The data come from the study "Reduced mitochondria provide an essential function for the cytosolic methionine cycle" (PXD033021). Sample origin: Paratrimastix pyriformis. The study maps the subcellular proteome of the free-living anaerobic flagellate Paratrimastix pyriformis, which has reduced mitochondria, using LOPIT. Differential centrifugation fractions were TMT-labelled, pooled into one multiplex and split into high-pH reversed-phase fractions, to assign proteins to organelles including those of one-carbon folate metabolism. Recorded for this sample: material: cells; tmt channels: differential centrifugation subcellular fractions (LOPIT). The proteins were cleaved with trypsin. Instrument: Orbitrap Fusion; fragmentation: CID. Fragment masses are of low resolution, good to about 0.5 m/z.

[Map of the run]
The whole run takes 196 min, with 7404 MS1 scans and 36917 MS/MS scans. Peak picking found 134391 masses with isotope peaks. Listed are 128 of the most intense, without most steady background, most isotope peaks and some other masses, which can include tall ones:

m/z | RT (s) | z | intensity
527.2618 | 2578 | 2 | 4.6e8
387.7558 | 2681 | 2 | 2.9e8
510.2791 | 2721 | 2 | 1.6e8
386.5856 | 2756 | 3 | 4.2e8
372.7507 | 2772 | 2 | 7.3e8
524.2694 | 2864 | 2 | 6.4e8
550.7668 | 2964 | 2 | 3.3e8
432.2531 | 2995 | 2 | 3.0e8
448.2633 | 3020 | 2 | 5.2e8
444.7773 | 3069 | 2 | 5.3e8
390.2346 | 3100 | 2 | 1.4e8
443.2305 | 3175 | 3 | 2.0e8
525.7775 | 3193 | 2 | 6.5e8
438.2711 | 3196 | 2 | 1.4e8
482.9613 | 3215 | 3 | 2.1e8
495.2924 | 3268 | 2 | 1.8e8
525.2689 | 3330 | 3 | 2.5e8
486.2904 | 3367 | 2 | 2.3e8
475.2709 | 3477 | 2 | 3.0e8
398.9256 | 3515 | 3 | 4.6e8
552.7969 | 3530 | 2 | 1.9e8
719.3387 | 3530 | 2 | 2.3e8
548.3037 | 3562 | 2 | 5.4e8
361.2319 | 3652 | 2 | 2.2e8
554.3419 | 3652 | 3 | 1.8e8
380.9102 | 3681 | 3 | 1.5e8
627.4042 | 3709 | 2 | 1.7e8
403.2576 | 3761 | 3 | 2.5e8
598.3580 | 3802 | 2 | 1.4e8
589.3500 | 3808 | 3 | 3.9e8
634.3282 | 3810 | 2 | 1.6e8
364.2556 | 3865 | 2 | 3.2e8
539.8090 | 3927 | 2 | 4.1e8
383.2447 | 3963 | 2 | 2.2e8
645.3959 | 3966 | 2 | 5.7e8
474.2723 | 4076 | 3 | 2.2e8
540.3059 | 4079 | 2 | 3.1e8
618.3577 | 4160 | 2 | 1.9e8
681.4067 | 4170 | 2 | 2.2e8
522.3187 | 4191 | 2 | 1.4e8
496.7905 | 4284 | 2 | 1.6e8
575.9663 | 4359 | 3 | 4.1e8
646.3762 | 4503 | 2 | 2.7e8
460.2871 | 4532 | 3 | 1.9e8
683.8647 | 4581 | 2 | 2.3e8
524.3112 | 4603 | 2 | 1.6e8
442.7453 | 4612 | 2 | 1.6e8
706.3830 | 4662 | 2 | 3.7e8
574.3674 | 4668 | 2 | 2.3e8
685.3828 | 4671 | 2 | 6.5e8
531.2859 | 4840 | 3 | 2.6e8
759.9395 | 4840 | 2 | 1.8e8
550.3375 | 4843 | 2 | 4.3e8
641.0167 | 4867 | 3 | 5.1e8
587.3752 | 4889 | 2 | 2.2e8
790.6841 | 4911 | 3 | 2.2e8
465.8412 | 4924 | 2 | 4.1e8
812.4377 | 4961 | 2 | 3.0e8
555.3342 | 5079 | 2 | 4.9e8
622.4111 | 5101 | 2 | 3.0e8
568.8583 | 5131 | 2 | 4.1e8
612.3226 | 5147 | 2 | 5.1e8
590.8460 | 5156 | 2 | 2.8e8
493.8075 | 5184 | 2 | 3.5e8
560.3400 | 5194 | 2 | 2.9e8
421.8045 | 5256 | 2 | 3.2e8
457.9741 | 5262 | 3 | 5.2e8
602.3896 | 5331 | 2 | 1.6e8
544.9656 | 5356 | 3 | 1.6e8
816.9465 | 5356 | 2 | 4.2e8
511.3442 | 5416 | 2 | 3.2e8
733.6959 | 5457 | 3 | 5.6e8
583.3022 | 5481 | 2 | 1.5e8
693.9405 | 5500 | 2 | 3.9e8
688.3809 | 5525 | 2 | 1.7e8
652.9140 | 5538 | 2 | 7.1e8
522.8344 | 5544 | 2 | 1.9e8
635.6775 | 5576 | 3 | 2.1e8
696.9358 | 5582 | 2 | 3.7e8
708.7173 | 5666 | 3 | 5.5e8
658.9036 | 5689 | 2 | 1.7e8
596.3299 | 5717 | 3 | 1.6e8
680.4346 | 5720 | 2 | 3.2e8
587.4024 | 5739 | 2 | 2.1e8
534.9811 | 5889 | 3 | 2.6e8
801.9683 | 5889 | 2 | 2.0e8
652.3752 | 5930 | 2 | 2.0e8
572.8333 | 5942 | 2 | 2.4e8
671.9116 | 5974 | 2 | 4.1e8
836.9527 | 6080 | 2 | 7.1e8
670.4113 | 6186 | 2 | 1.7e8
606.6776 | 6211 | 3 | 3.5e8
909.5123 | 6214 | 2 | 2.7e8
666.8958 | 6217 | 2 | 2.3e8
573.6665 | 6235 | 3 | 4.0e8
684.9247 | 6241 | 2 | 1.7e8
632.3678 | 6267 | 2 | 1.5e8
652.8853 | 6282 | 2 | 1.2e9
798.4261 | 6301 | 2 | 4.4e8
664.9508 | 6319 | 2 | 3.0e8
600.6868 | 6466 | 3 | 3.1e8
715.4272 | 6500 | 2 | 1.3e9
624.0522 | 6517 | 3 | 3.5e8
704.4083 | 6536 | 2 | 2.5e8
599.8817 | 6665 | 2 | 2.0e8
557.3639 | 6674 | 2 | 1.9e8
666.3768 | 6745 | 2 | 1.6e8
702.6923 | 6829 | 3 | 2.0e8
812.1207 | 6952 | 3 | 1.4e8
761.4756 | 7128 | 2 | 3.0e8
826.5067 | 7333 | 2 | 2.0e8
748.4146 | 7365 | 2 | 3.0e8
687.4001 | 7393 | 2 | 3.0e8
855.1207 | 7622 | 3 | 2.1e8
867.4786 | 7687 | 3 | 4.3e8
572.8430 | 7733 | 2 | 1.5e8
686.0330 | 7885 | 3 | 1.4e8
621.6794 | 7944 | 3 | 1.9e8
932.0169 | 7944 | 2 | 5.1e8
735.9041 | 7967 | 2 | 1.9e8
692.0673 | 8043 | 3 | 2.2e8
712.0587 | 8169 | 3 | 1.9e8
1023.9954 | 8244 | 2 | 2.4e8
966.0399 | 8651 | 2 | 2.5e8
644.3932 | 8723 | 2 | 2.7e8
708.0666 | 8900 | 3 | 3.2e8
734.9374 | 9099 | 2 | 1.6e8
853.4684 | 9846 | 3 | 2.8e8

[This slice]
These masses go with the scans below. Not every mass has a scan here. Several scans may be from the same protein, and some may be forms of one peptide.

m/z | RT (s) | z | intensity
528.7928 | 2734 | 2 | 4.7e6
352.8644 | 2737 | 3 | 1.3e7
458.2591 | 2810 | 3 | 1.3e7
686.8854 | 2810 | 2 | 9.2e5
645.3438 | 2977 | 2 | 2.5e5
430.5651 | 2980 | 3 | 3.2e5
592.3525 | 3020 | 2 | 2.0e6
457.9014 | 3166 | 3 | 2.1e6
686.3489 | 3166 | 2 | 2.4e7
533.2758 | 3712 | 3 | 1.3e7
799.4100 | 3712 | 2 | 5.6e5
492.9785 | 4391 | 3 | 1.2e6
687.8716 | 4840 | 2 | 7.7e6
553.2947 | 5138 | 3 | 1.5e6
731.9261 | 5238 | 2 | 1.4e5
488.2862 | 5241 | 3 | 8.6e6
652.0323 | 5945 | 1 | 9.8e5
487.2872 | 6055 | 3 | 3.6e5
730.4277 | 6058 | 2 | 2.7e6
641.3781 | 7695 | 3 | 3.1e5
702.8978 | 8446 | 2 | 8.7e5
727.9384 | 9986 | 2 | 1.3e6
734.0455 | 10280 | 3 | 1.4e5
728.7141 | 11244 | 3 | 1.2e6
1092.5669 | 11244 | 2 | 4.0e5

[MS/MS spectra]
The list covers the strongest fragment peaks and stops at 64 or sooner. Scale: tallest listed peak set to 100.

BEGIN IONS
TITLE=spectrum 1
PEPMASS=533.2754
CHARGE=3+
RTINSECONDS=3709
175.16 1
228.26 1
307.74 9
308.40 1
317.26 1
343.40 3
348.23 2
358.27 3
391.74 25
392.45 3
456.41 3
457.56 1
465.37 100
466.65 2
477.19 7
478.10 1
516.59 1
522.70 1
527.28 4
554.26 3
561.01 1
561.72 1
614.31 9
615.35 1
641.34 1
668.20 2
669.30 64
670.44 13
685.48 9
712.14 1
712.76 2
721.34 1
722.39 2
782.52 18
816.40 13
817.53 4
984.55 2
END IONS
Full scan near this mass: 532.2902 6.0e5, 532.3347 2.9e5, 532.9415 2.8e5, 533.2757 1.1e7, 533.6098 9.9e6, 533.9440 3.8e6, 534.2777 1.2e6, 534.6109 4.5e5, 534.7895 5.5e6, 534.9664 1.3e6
First choice: [TMT6plex]-AGPVDFPAHC[Carbamidomethyl]AAR
Confidence: 99%
Close rivals: none
Matched peaks: 307.74 = y(5)^2+; 343.40 = y(6)^2+; 358.27 = b(2); 391.74 = y(7)^2+; 456.41 = y(8)-H2O^2+; 465.37 = y(8)^2+; 477.19 = y(4); 478.10 = y(4) M+1; 527.28 = p-H2O^3+; 554.26 = b(4); 614.31 = y(5); 615.35 = y(5) M+1; 669.30 = b(5); 670.44 = b(5) M+1; 685.48 = y(6); 782.52 = y(7); 816.40 = b(6); 817.53 = b(6) M+1; 984.55 = b(8)

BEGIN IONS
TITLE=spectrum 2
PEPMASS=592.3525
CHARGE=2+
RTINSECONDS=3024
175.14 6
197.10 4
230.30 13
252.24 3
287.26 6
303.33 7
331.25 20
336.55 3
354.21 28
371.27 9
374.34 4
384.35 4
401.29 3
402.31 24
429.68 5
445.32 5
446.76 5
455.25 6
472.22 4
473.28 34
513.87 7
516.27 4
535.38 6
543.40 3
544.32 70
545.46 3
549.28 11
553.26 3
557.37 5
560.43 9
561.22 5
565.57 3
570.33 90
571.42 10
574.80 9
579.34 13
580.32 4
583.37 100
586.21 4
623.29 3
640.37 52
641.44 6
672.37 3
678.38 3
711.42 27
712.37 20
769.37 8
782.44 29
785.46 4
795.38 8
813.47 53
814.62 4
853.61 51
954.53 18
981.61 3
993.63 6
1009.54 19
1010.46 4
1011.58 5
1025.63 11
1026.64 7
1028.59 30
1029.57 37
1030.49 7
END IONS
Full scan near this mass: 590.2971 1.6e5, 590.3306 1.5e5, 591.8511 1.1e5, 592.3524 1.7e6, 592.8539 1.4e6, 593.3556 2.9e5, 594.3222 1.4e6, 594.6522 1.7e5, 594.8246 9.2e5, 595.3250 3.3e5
First choice: [TMT6plex]-TAAAPATPVR
Confidence: 99%
Close rivals: none
Matched peaks: 175.14 = y(1); 303.33 = a(1); 331.25 = b(1); 354.21 = y(3)-NH3; 371.27 = y(3); 374.34 = a(2); 384.35 = b(2)-H2O; 402.31 = b(2); 445.32 = a(3); 472.22 = y(4); 473.28 = b(3); 516.27 = a(4); 543.40 = y(5); 544.32 = b(4); 545.46 = b(4) M+1; 583.37 = p-H2O^2+; 640.37 = y(6); 711.42 = y(7); 782.44 = y(8); 785.46 = a(7); 795.38 = b(7)-H2O; 813.47 = b(7); 814.62 = b(7) M+1; 853.61 = y(9); 981.61 = a(9); 1009.54 = b(9); 1010.46 = b(9) M+1

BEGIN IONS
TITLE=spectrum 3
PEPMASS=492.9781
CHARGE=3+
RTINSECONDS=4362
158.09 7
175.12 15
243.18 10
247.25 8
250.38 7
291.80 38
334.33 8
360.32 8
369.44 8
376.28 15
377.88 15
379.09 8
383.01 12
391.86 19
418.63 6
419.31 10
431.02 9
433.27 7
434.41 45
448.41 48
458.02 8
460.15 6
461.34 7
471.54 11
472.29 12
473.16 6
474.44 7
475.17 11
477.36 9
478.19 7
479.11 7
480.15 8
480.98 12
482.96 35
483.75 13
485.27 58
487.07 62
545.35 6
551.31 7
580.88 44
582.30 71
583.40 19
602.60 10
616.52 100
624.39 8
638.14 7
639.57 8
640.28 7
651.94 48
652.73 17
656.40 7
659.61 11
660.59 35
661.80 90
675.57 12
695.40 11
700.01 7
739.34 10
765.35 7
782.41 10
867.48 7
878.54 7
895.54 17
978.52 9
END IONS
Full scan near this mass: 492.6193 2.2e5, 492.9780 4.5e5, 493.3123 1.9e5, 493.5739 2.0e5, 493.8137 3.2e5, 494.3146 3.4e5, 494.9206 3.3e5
First choice: [TMT6plex]-LRPVSLPPAAAR
Confidence: 99%
Close rivals: none
Matched peaks: 158.09 = y(1)-NH3; 175.12 = y(1); 243.18 = y(5)^2+; 250.38 = b(2)^2+; 291.80 = y(6)^2+; 391.86 = y(8)^2+ or b(5)^2+; 448.41 = b(6)^2+; 480.98 = y(10)-H2O^2+; 485.27 = y(5); 487.07 = p-H2O^3+; 545.35 = b(8)^2+; 580.88 = b(9)^2+; 582.30 = y(6); 583.40 = y(6) M+1; 616.52 = b(10)^2+; 651.94 = b(11)^2+; 695.40 = y(7) or b(4); 782.41 = y(8) or b(5); 878.54 = b(6)-NH3; 895.54 = b(6); 978.52 = y(10)

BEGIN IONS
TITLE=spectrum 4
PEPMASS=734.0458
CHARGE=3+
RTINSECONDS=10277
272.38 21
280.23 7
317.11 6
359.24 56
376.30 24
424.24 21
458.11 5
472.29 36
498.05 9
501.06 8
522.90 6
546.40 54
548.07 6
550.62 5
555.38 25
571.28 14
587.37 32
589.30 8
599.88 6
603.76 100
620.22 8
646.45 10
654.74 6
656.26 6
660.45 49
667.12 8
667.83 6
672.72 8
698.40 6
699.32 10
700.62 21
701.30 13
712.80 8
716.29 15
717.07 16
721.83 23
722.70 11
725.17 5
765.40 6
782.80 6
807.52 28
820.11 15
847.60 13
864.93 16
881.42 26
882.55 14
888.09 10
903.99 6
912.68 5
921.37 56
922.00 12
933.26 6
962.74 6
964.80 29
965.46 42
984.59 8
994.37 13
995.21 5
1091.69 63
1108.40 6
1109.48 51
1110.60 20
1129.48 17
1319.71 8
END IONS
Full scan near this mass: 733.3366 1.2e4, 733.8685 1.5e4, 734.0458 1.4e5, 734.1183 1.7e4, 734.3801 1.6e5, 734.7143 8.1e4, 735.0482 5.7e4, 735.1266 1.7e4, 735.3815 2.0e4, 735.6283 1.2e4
First choice: [TMT6plex]-EVLEM[Oxidation]FDPLFFDISPR
Confidence: 99%
Close rivals: none
Matched peaks: 272.38 = y(2); 359.24 = y(3) or b(1); 472.29 = y(4); 498.05 = y(8)^2+; 546.40 = y(9)^2+; 555.38 = b(7)^2+; 571.28 = b(3); 587.37 = y(5); 603.76 = y(10)^2+ or b(8)^2+; 660.45 = b(9)^2+; 700.62 = b(4); 807.52 = b(11)^2+; 847.60 = b(5); 864.93 = b(12)^2+; 881.42 = y(7); 882.55 = y(7) M+1; 921.37 = y(15)^2+ or b(13)^2+; 965.46 = b(14)^2+; 994.37 = y(8) or b(6); 1091.69 = y(9); 1109.48 = b(7); 1110.60 = b(7) M+1; 1319.71 = b(9)

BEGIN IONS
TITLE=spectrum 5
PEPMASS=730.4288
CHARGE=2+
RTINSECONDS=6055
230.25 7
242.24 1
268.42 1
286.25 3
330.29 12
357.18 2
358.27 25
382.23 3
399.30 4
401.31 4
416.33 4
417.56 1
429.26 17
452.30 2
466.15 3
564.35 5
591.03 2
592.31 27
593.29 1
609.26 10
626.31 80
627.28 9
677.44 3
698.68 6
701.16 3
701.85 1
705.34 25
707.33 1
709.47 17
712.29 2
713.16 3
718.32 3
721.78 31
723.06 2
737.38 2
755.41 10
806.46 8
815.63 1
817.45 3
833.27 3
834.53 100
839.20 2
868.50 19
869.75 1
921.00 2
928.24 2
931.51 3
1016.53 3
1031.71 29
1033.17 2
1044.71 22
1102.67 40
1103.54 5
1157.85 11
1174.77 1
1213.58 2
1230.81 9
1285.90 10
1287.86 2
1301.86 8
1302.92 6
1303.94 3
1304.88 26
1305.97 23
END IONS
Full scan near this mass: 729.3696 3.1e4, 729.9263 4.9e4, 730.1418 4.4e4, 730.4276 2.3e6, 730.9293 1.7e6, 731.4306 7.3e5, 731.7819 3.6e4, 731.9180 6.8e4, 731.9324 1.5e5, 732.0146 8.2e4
First choice: [TMT6plex]-QAYLEPILQR
Confidence: 99%
Close rivals: none
Matched peaks: 286.25 = y(2)-NH3; 330.29 = a(1); 358.27 = b(1); 399.30 = y(3)-NH3; 401.31 = a(2); 416.33 = y(3); 429.26 = b(2); 564.35 = a(3); 592.31 = b(3); 593.29 = b(3) M+1; 626.31 = y(5); 627.28 = y(5) M+1; 677.44 = a(4); 705.34 = b(4); 721.78 = p-H2O^2+; 755.41 = y(6); 806.46 = a(5); 817.45 = b(5)-NH3; 834.53 = b(5); 868.50 = y(7); 931.51 = b(6); 1031.71 = y(8); 1044.71 = b(7); 1102.67 = y(9); 1103.54 = y(9) M+1; 1157.85 = b(8); 1285.90 = b(9)

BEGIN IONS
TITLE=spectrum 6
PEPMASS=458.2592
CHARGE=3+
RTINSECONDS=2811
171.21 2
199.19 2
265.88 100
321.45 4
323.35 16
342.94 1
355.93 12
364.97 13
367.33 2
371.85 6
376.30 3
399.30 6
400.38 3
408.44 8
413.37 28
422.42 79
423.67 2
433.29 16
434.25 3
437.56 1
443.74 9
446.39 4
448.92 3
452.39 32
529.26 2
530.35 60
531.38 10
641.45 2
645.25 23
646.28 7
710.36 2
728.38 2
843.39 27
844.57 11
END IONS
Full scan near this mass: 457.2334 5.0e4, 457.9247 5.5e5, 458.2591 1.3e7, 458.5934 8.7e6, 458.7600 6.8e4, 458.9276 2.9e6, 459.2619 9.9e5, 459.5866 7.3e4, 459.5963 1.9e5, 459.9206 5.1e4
First choice: [TMT6plex]-HYDPTPGK[TMT6plex]
Confidence: 99%
Close rivals: none
Matched peaks: 265.88 = b(2)^2+ or y(3)^2+; 323.35 = b(3)^2+; 355.93 = y(5)-H2O^2+; 364.97 = y(5)^2+; 371.85 = b(4)^2+; 376.30 = y(1); 413.37 = b(5)-H2O^2+ or y(6)-H2O^2+; 422.42 = y(6)^2+ or b(5)^2+; 433.29 = y(2); 434.25 = y(2) M+1; 452.39 = p-H2O^3+; 530.35 = y(3); 531.38 = y(3) M+1; 645.25 = b(3); 646.28 = b(3) M+1; 728.38 = y(5); 843.39 = b(5) or y(6)

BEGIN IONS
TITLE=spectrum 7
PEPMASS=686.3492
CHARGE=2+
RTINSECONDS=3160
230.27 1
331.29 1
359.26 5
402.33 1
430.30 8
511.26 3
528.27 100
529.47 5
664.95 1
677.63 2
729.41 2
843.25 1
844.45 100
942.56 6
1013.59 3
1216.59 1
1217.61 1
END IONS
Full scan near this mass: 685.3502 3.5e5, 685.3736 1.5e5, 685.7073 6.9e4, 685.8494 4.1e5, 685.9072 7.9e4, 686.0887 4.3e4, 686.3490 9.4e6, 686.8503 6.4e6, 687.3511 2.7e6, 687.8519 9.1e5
First choice: [TMT6plex]-EAPAMDPQQR
Confidence: 90%
Close rivals: none
Matched peaks: 331.29 = a(1); 359.26 = b(1); 402.33 = a(2); 430.30 = b(2); 511.26 = y(4)-NH3; 528.27 = y(4); 729.41 = b(5); 844.45 = b(6); 942.56 = y(8); 1013.59 = y(9)

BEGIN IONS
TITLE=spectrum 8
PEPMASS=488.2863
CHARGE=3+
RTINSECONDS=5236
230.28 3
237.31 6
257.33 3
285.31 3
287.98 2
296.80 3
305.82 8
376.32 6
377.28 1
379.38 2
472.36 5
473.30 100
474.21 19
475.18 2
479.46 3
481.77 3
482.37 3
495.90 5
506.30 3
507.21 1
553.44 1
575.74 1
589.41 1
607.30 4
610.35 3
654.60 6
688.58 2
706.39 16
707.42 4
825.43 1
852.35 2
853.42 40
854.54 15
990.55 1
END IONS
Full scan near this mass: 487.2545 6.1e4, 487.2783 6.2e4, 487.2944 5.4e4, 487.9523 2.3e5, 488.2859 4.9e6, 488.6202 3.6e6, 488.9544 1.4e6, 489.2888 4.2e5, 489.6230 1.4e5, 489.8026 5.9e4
First choice: [TMT6plex]-FETVFHPK[TMT6plex]
Confidence: 99%
Close rivals: none
Matched peaks: 237.31 = y(2)^2+; 305.82 = y(3)^2+; 376.32 = y(1); 379.38 = y(4)^2+; 473.30 = y(2); 474.21 = y(2) M+1; 479.46 = y(6)^2+; 482.37 = p-H2O^3+; 495.90 = b(6)^2+; 506.30 = b(2); 607.30 = b(3); 610.35 = y(3); 706.39 = b(4); 707.42 = b(4) M+1; 853.42 = b(5); 854.54 = b(5) M+1; 990.55 = b(6)

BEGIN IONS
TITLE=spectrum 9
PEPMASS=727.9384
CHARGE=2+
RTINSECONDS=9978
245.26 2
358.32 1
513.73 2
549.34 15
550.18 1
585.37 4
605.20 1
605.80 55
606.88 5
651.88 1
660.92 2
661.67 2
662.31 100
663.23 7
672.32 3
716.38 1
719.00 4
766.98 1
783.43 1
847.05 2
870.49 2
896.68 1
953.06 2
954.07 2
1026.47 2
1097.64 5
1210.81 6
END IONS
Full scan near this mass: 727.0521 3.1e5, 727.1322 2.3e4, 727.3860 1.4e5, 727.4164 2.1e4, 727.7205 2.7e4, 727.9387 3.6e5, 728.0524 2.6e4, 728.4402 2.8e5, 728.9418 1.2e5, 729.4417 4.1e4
First choice: [TMT6plex]-ELLSPEGAALIL
Confidence: 90%
Close rivals: none
Matched peaks: 245.26 = y(2); 358.32 = y(3); 585.37 = b(3); 672.32 = b(4); 719.00 = p-H2O^2+; 1026.47 = b(8); 1097.64 = b(9); 1210.81 = b(10)

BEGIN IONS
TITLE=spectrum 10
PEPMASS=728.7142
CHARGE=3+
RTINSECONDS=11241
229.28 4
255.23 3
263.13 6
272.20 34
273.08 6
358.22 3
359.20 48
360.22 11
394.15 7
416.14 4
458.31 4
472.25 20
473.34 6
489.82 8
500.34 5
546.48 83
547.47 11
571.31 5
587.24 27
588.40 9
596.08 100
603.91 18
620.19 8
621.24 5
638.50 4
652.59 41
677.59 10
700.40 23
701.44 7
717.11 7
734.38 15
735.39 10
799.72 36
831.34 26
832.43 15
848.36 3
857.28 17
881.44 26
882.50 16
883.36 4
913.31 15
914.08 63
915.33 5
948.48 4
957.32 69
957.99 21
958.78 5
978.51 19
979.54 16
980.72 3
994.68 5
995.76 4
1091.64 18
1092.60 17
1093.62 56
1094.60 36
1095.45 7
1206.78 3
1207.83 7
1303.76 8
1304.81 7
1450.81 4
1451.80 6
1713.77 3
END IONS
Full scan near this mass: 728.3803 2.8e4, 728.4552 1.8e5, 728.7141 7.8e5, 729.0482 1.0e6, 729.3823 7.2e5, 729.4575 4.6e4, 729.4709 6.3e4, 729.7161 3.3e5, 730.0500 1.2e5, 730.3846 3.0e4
Against scan 4, this peptide measures about 15.99 Da lighter. Shared peaks include scan 4's b(3), b(4), y(2), y(4), y(5), y(7), y(9) and y(9)^2+. Shifted by that mass, divided by the ion's charge: scan 4's b(5) to 831.34, b(7) to 1093.62, b(9) to 1303.76, b(9)^2+ to 652.59, b(11)^2+ to 799.72.
First choice: [TMT6plex]-EVLEMFDPLFFDISPR
Confidence: 99%
Close rivals: none
Matched peaks: 255.23 = y(2)-NH3; 272.20 = y(2); 359.20 = y(3) or b(1); 458.31 = b(2); 472.25 = y(4); 473.34 = y(4) M+1; 546.48 = y(9)^2+; 571.31 = b(3); 587.24 = y(5); 588.40 = y(5) M+1; 596.08 = b(8)^2+; 603.91 = y(10)^2+; 652.59 = b(9)^2+; 677.59 = y(11)^2+; 700.40 = b(4); 701.44 = b(4) M+1; 717.11 = b(10)-H2O^2+; 734.38 = y(6); 799.72 = b(11)^2+; 831.34 = b(5); 832.43 = b(5) M+1; 857.28 = b(12)^2+; 881.44 = y(7); 882.50 = y(7) M+1; 913.31 = y(15)^2+ or b(13)^2+; 957.32 = b(14)^2+; 978.51 = b(6); 994.68 = y(8); 995.76 = y(8) M+1; 1091.64 = y(9); 1093.62 = b(7); 1094.60 = b(7) M+1; 1206.78 = y(10); 1303.76 = b(9); 1304.81 = b(9) M+1; 1450.81 = b(10)

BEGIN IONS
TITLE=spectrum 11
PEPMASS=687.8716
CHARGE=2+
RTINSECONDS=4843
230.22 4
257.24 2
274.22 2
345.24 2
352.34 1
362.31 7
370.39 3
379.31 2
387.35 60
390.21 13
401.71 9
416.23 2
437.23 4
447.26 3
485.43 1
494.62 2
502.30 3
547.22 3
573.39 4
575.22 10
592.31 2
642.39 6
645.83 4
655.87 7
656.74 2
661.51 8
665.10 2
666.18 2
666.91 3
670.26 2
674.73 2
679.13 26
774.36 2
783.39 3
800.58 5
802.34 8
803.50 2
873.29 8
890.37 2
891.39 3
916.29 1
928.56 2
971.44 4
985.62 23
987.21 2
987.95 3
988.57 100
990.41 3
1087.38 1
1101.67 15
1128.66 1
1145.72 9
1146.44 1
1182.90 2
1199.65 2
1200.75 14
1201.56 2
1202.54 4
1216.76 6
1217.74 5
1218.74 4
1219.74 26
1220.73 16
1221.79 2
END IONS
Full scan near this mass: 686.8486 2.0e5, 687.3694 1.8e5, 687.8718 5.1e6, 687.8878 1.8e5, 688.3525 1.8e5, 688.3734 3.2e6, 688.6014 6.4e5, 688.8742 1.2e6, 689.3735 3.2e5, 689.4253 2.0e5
First choice: [TMT6plex]-C[Carbamidomethyl]GQNLADIVR
Confidence: 99%
Close rivals: none
Matched peaks: 274.22 = y(2); 362.31 = a(1); 370.39 = y(3)-NH3; 387.35 = y(3); 390.21 = b(1); 447.26 = b(2); 502.30 = y(4); 547.22 = a(3); 573.39 = y(5); 575.22 = b(3); 661.51 = a(4); 679.13 = p-H2O^2+; 783.39 = y(7)-NH3; 800.58 = y(7); 802.34 = b(5); 803.50 = b(5) M+1; 873.29 = b(6); 971.44 = b(7)-NH3; 985.62 = y(9); 988.57 = b(7); 1101.67 = b(8); 1200.75 = b(9); 1201.56 = b(9) M+1

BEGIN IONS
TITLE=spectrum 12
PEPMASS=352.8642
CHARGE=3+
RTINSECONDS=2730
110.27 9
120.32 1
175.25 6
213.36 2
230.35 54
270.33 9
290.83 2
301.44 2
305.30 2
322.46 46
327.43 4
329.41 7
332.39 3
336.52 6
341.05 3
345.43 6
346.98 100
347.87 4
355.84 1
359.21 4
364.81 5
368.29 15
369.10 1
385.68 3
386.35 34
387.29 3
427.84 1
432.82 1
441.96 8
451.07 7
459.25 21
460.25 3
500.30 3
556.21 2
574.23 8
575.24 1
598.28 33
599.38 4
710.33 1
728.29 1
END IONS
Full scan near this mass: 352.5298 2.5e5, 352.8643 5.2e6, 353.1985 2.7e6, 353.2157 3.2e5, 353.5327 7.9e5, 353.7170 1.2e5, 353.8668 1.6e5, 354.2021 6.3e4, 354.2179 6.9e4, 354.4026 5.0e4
First choice: [TMT6plex]-VGPDHFR
Confidence: 99%
Close rivals: none
Matched peaks: 110.27 = imm(H); 175.25 = y(1); 230.35 = y(3)^2+; 322.46 = y(2); 327.43 = y(5)-H2O^2+; 329.41 = b(1); 336.52 = y(5)^2+; 346.98 = p-H2O^3+; 364.81 = y(6)^2+; 368.29 = b(5)^2+ or b(2)-H2O; 386.35 = b(2); 387.29 = b(2) M+1; 441.96 = b(6)^2+; 459.25 = y(3); 460.25 = y(3) M+1; 574.23 = y(4); 575.24 = y(4) M+1; 598.28 = b(4); 599.38 = b(4) M+1

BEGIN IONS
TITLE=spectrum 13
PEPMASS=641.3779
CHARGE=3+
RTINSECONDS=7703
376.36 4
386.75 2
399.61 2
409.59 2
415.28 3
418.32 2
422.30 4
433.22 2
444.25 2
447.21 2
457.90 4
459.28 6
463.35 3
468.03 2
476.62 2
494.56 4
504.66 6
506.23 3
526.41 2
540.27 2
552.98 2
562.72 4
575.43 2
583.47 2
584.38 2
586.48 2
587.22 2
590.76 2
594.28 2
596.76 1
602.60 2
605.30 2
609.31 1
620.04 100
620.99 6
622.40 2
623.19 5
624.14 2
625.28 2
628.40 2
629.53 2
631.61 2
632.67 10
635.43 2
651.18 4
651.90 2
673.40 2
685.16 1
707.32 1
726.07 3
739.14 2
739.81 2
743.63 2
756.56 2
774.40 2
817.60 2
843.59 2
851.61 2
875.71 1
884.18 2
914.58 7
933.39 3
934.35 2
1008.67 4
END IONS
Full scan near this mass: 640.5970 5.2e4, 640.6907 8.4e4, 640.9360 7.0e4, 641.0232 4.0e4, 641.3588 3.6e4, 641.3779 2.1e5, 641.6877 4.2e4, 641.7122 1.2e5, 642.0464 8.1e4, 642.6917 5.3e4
First choice: [TMT6plex]-SVSGLVAAPLFGM[Oxidation]AK[TMT6plex]
Confidence: 90%
Close rivals: none
Matched peaks: 376.36 = y(1); 422.30 = b(7)^2+; 447.21 = y(2); 457.90 = b(8)^2+; 540.27 = y(8)^2+; 594.28 = y(3); 914.58 = b(8); 1008.67 = y(7)

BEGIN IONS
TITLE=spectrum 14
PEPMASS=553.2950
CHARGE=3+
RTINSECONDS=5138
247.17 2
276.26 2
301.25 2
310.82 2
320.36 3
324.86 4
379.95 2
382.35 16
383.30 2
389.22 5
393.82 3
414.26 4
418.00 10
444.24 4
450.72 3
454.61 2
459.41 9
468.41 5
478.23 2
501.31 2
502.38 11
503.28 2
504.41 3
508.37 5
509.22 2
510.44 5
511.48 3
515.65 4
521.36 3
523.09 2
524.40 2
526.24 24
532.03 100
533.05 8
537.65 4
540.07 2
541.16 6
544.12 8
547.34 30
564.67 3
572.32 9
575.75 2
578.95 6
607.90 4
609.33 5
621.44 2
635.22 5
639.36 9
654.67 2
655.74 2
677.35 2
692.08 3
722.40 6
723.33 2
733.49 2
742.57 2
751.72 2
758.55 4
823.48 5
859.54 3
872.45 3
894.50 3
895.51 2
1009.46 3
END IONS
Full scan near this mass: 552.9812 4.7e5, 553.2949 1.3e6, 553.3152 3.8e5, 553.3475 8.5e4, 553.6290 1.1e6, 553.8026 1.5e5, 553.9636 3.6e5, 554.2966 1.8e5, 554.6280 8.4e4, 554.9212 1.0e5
First choice: [TMT6plex]-VDGAWNM[Oxidation]HLLTR
Confidence: 99%
Close rivals: none
Matched peaks: 276.26 = y(2); 301.25 = a(1); 389.22 = y(3); 393.82 = y(6)^2+; 444.24 = b(2); 450.72 = y(7)^2+; 501.31 = b(3); 502.38 = y(4); 503.28 = y(4) M+1; 547.34 = p-H2O^3+; 572.32 = b(4); 578.95 = b(8)^2+; 607.90 = y(10)^2+; 621.44 = y(5)-H2O; 639.36 = y(5); 872.45 = b(6)

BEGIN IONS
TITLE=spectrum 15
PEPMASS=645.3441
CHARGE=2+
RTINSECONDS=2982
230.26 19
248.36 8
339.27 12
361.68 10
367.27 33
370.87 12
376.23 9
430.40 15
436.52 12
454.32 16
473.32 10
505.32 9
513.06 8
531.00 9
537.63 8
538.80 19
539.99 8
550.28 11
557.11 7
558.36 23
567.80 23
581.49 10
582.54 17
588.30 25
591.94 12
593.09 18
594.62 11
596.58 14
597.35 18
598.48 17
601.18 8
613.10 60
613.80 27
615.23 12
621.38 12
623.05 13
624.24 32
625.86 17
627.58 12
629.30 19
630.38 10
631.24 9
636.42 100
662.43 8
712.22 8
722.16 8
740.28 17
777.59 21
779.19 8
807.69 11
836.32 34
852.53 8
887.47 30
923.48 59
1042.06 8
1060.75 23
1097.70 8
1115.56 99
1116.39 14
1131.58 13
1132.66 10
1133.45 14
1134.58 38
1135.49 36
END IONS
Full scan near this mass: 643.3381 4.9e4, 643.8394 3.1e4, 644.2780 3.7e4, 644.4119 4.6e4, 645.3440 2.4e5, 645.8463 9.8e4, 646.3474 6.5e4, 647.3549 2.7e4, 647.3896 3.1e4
First choice: [TMT6plex]-HSGASAFLDR
Confidence: 99%
Close rivals: none
Matched peaks: 339.27 = a(1); 367.27 = b(1); 370.87 = b(6)^2+; 454.32 = b(2); 550.28 = y(4); 621.38 = y(5); 636.42 = p-H2O^2+; 740.28 = b(6); 836.32 = y(8); 887.47 = b(7); 923.48 = y(9); 1115.56 = b(9); 1116.39 = b(9) M+1

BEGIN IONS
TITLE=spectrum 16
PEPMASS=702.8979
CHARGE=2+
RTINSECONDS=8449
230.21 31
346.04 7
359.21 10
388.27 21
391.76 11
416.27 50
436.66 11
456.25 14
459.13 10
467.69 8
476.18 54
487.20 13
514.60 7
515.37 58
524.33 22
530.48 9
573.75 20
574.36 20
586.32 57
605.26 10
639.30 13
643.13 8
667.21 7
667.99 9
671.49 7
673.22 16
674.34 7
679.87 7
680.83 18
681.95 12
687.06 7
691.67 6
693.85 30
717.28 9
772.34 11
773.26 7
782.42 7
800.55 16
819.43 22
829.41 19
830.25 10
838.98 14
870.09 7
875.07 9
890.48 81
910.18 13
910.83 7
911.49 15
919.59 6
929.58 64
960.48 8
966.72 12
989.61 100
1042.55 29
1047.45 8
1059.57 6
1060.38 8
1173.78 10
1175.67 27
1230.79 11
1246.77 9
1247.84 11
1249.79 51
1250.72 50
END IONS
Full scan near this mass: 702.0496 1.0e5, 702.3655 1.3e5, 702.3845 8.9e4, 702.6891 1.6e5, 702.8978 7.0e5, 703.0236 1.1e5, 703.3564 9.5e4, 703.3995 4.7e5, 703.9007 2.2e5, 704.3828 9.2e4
First choice: [TMT6plex]-WVALTELMGR
Confidence: 99%
Close rivals: none
Matched peaks: 346.04 = y(3)-NH3; 388.27 = a(1); 416.27 = b(1); 476.18 = y(4); 515.37 = b(2); 586.32 = b(3); 605.26 = y(5); 671.49 = a(4); 693.85 = p-H2O^2+; 782.42 = b(5)-H2O; 800.55 = b(5); 819.43 = y(7); 890.48 = y(8); 911.49 = b(6)-H2O; 929.58 = b(6); 989.61 = y(9); 1042.55 = b(7); 1173.78 = b(8); 1230.79 = b(9)

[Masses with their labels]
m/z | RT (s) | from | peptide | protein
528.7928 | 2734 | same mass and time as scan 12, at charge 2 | [TMT6plex]-VGPDHFR | Narbonolide/10-deoxymethynolide synthase PikA1 (A0ABQ8U9J5)
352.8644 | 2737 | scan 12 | [TMT6plex]-VGPDHFR | Narbonolide/10-deoxymethynolide synthase PikA1 (A0ABQ8U9J5)
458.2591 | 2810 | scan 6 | [TMT6plex]-HYDPTPGK[TMT6plex] | Narbonolide/10-deoxymethynolide synthase PikA1 (A0ABQ8U9J5)
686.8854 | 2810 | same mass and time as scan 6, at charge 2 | [TMT6plex]-HYDPTPGK[TMT6plex] | Narbonolide/10-deoxymethynolide synthase PikA1 (A0ABQ8U9J5)
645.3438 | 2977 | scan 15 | [TMT6plex]-HSGASAFLDR | Narbonolide/10-deoxymethynolide synthase PikA1 (A0ABQ8U9J5)
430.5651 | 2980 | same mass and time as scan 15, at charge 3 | [TMT6plex]-HSGASAFLDR | Narbonolide/10-deoxymethynolide synthase PikA1 (A0ABQ8U9J5)
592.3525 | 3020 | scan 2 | [TMT6plex]-TAAAPATPVR | Narbonolide/10-deoxymethynolide synthase PikA1 (A0ABQ8U9J5)
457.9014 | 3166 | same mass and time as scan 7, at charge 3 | [TMT6plex]-EAPAMDPQQR | Narbonolide/10-deoxymethynolide synthase PikA1 (A0ABQ8U9J5)
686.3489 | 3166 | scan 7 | [TMT6plex]-EAPAMDPQQR | Narbonolide/10-deoxymethynolide synthase PikA1 (A0ABQ8U9J5)
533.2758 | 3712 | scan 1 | [TMT6plex]-AGPVDFPAHC[Carbamidomethyl]AAR | Narbonolide/10-deoxymethynolide synthase PikA1 (A0ABQ8U9J5)
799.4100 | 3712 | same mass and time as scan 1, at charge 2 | [TMT6plex]-AGPVDFPAHC[Carbamidomethyl]AAR | Narbonolide/10-deoxymethynolide synthase PikA1 (A0ABQ8U9J5)
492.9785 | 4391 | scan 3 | [TMT6plex]-LRPVSLPPAAAR | Narbonolide/10-deoxymethynolide synthase PikA1 (A0ABQ8U9J5)
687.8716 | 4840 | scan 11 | [TMT6plex]-C[Carbamidomethyl]GQNLADIVR | Narbonolide/10-deoxymethynolide synthase PikA1 (A0ABQ8U9J5)
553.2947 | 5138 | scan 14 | [TMT6plex]-VDGAWNM[Oxidation]HLLTR | Narbonolide/10-deoxymethynolide synthase PikA1 (A0ABQ8U9J5)
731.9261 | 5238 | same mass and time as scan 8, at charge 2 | [TMT6plex]-FETVFHPK[TMT6plex] | Narbonolide/10-deoxymethynolide synthase PikA1 (A0ABQ8U9J5)
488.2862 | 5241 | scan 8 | [TMT6plex]-FETVFHPK[TMT6plex] | Narbonolide/10-deoxymethynolide synthase PikA1 (A0ABQ8U9J5)
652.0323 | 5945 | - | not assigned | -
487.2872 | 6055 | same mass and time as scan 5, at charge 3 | [TMT6plex]-QAYLEPILQR | Narbonolide/10-deoxymethynolide synthase PikA1 (A0ABQ8U9J5)
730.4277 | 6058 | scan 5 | [TMT6plex]-QAYLEPILQR | Narbonolide/10-deoxymethynolide synthase PikA1 (A0ABQ8U9J5)
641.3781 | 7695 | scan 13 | [TMT6plex]-SVSGLVAAPLFGM[Oxidation]AK[TMT6plex] | Narbonolide/10-deoxymethynolide synthase PikA1 (A0ABQ8U9J5)
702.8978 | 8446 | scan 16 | [TMT6plex]-WVALTELMGR | Narbonolide/10-deoxymethynolide synthase PikA1 (A0ABQ8U9J5)
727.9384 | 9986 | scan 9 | [TMT6plex]-ELLSPEGAALIL | Narbonolide/10-deoxymethynolide synthase PikA1 (A0ABQ8U9J5)
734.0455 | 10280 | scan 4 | [TMT6plex]-EVLEM[Oxidation]FDPLFFDISPR | Narbonolide/10-deoxymethynolide synthase PikA1 (A0ABQ8U9J5)
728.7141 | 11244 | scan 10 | [TMT6plex]-EVLEMFDPLFFDISPR | Narbonolide/10-deoxymethynolide synthase PikA1 (A0ABQ8U9J5)
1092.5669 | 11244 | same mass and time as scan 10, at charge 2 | [TMT6plex]-EVLEMFDPLFFDISPR | Narbonolide/10-deoxymethynolide synthase PikA1 (A0ABQ8U9J5)

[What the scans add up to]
- Scans 1, 2, 3, 4, 5, 6, 7, 8, 9, 10, 11, 12, 13, 14, 15 and 16: 15 peptides of Narbonolide/10-deoxymethynolide synthase PikA1 (PAPYR_8948, A0ABQ8U9J5). These scans cover residues 4141-4150, 4236-4245, 4399-4410, 4482-4494, 4550-4556, 4646-4660, 4723-4734, 4849-4868, 4893-4902, 4990-4999, 5133-5142, 5248-5255 and 5270-5295 of its 17079 residues.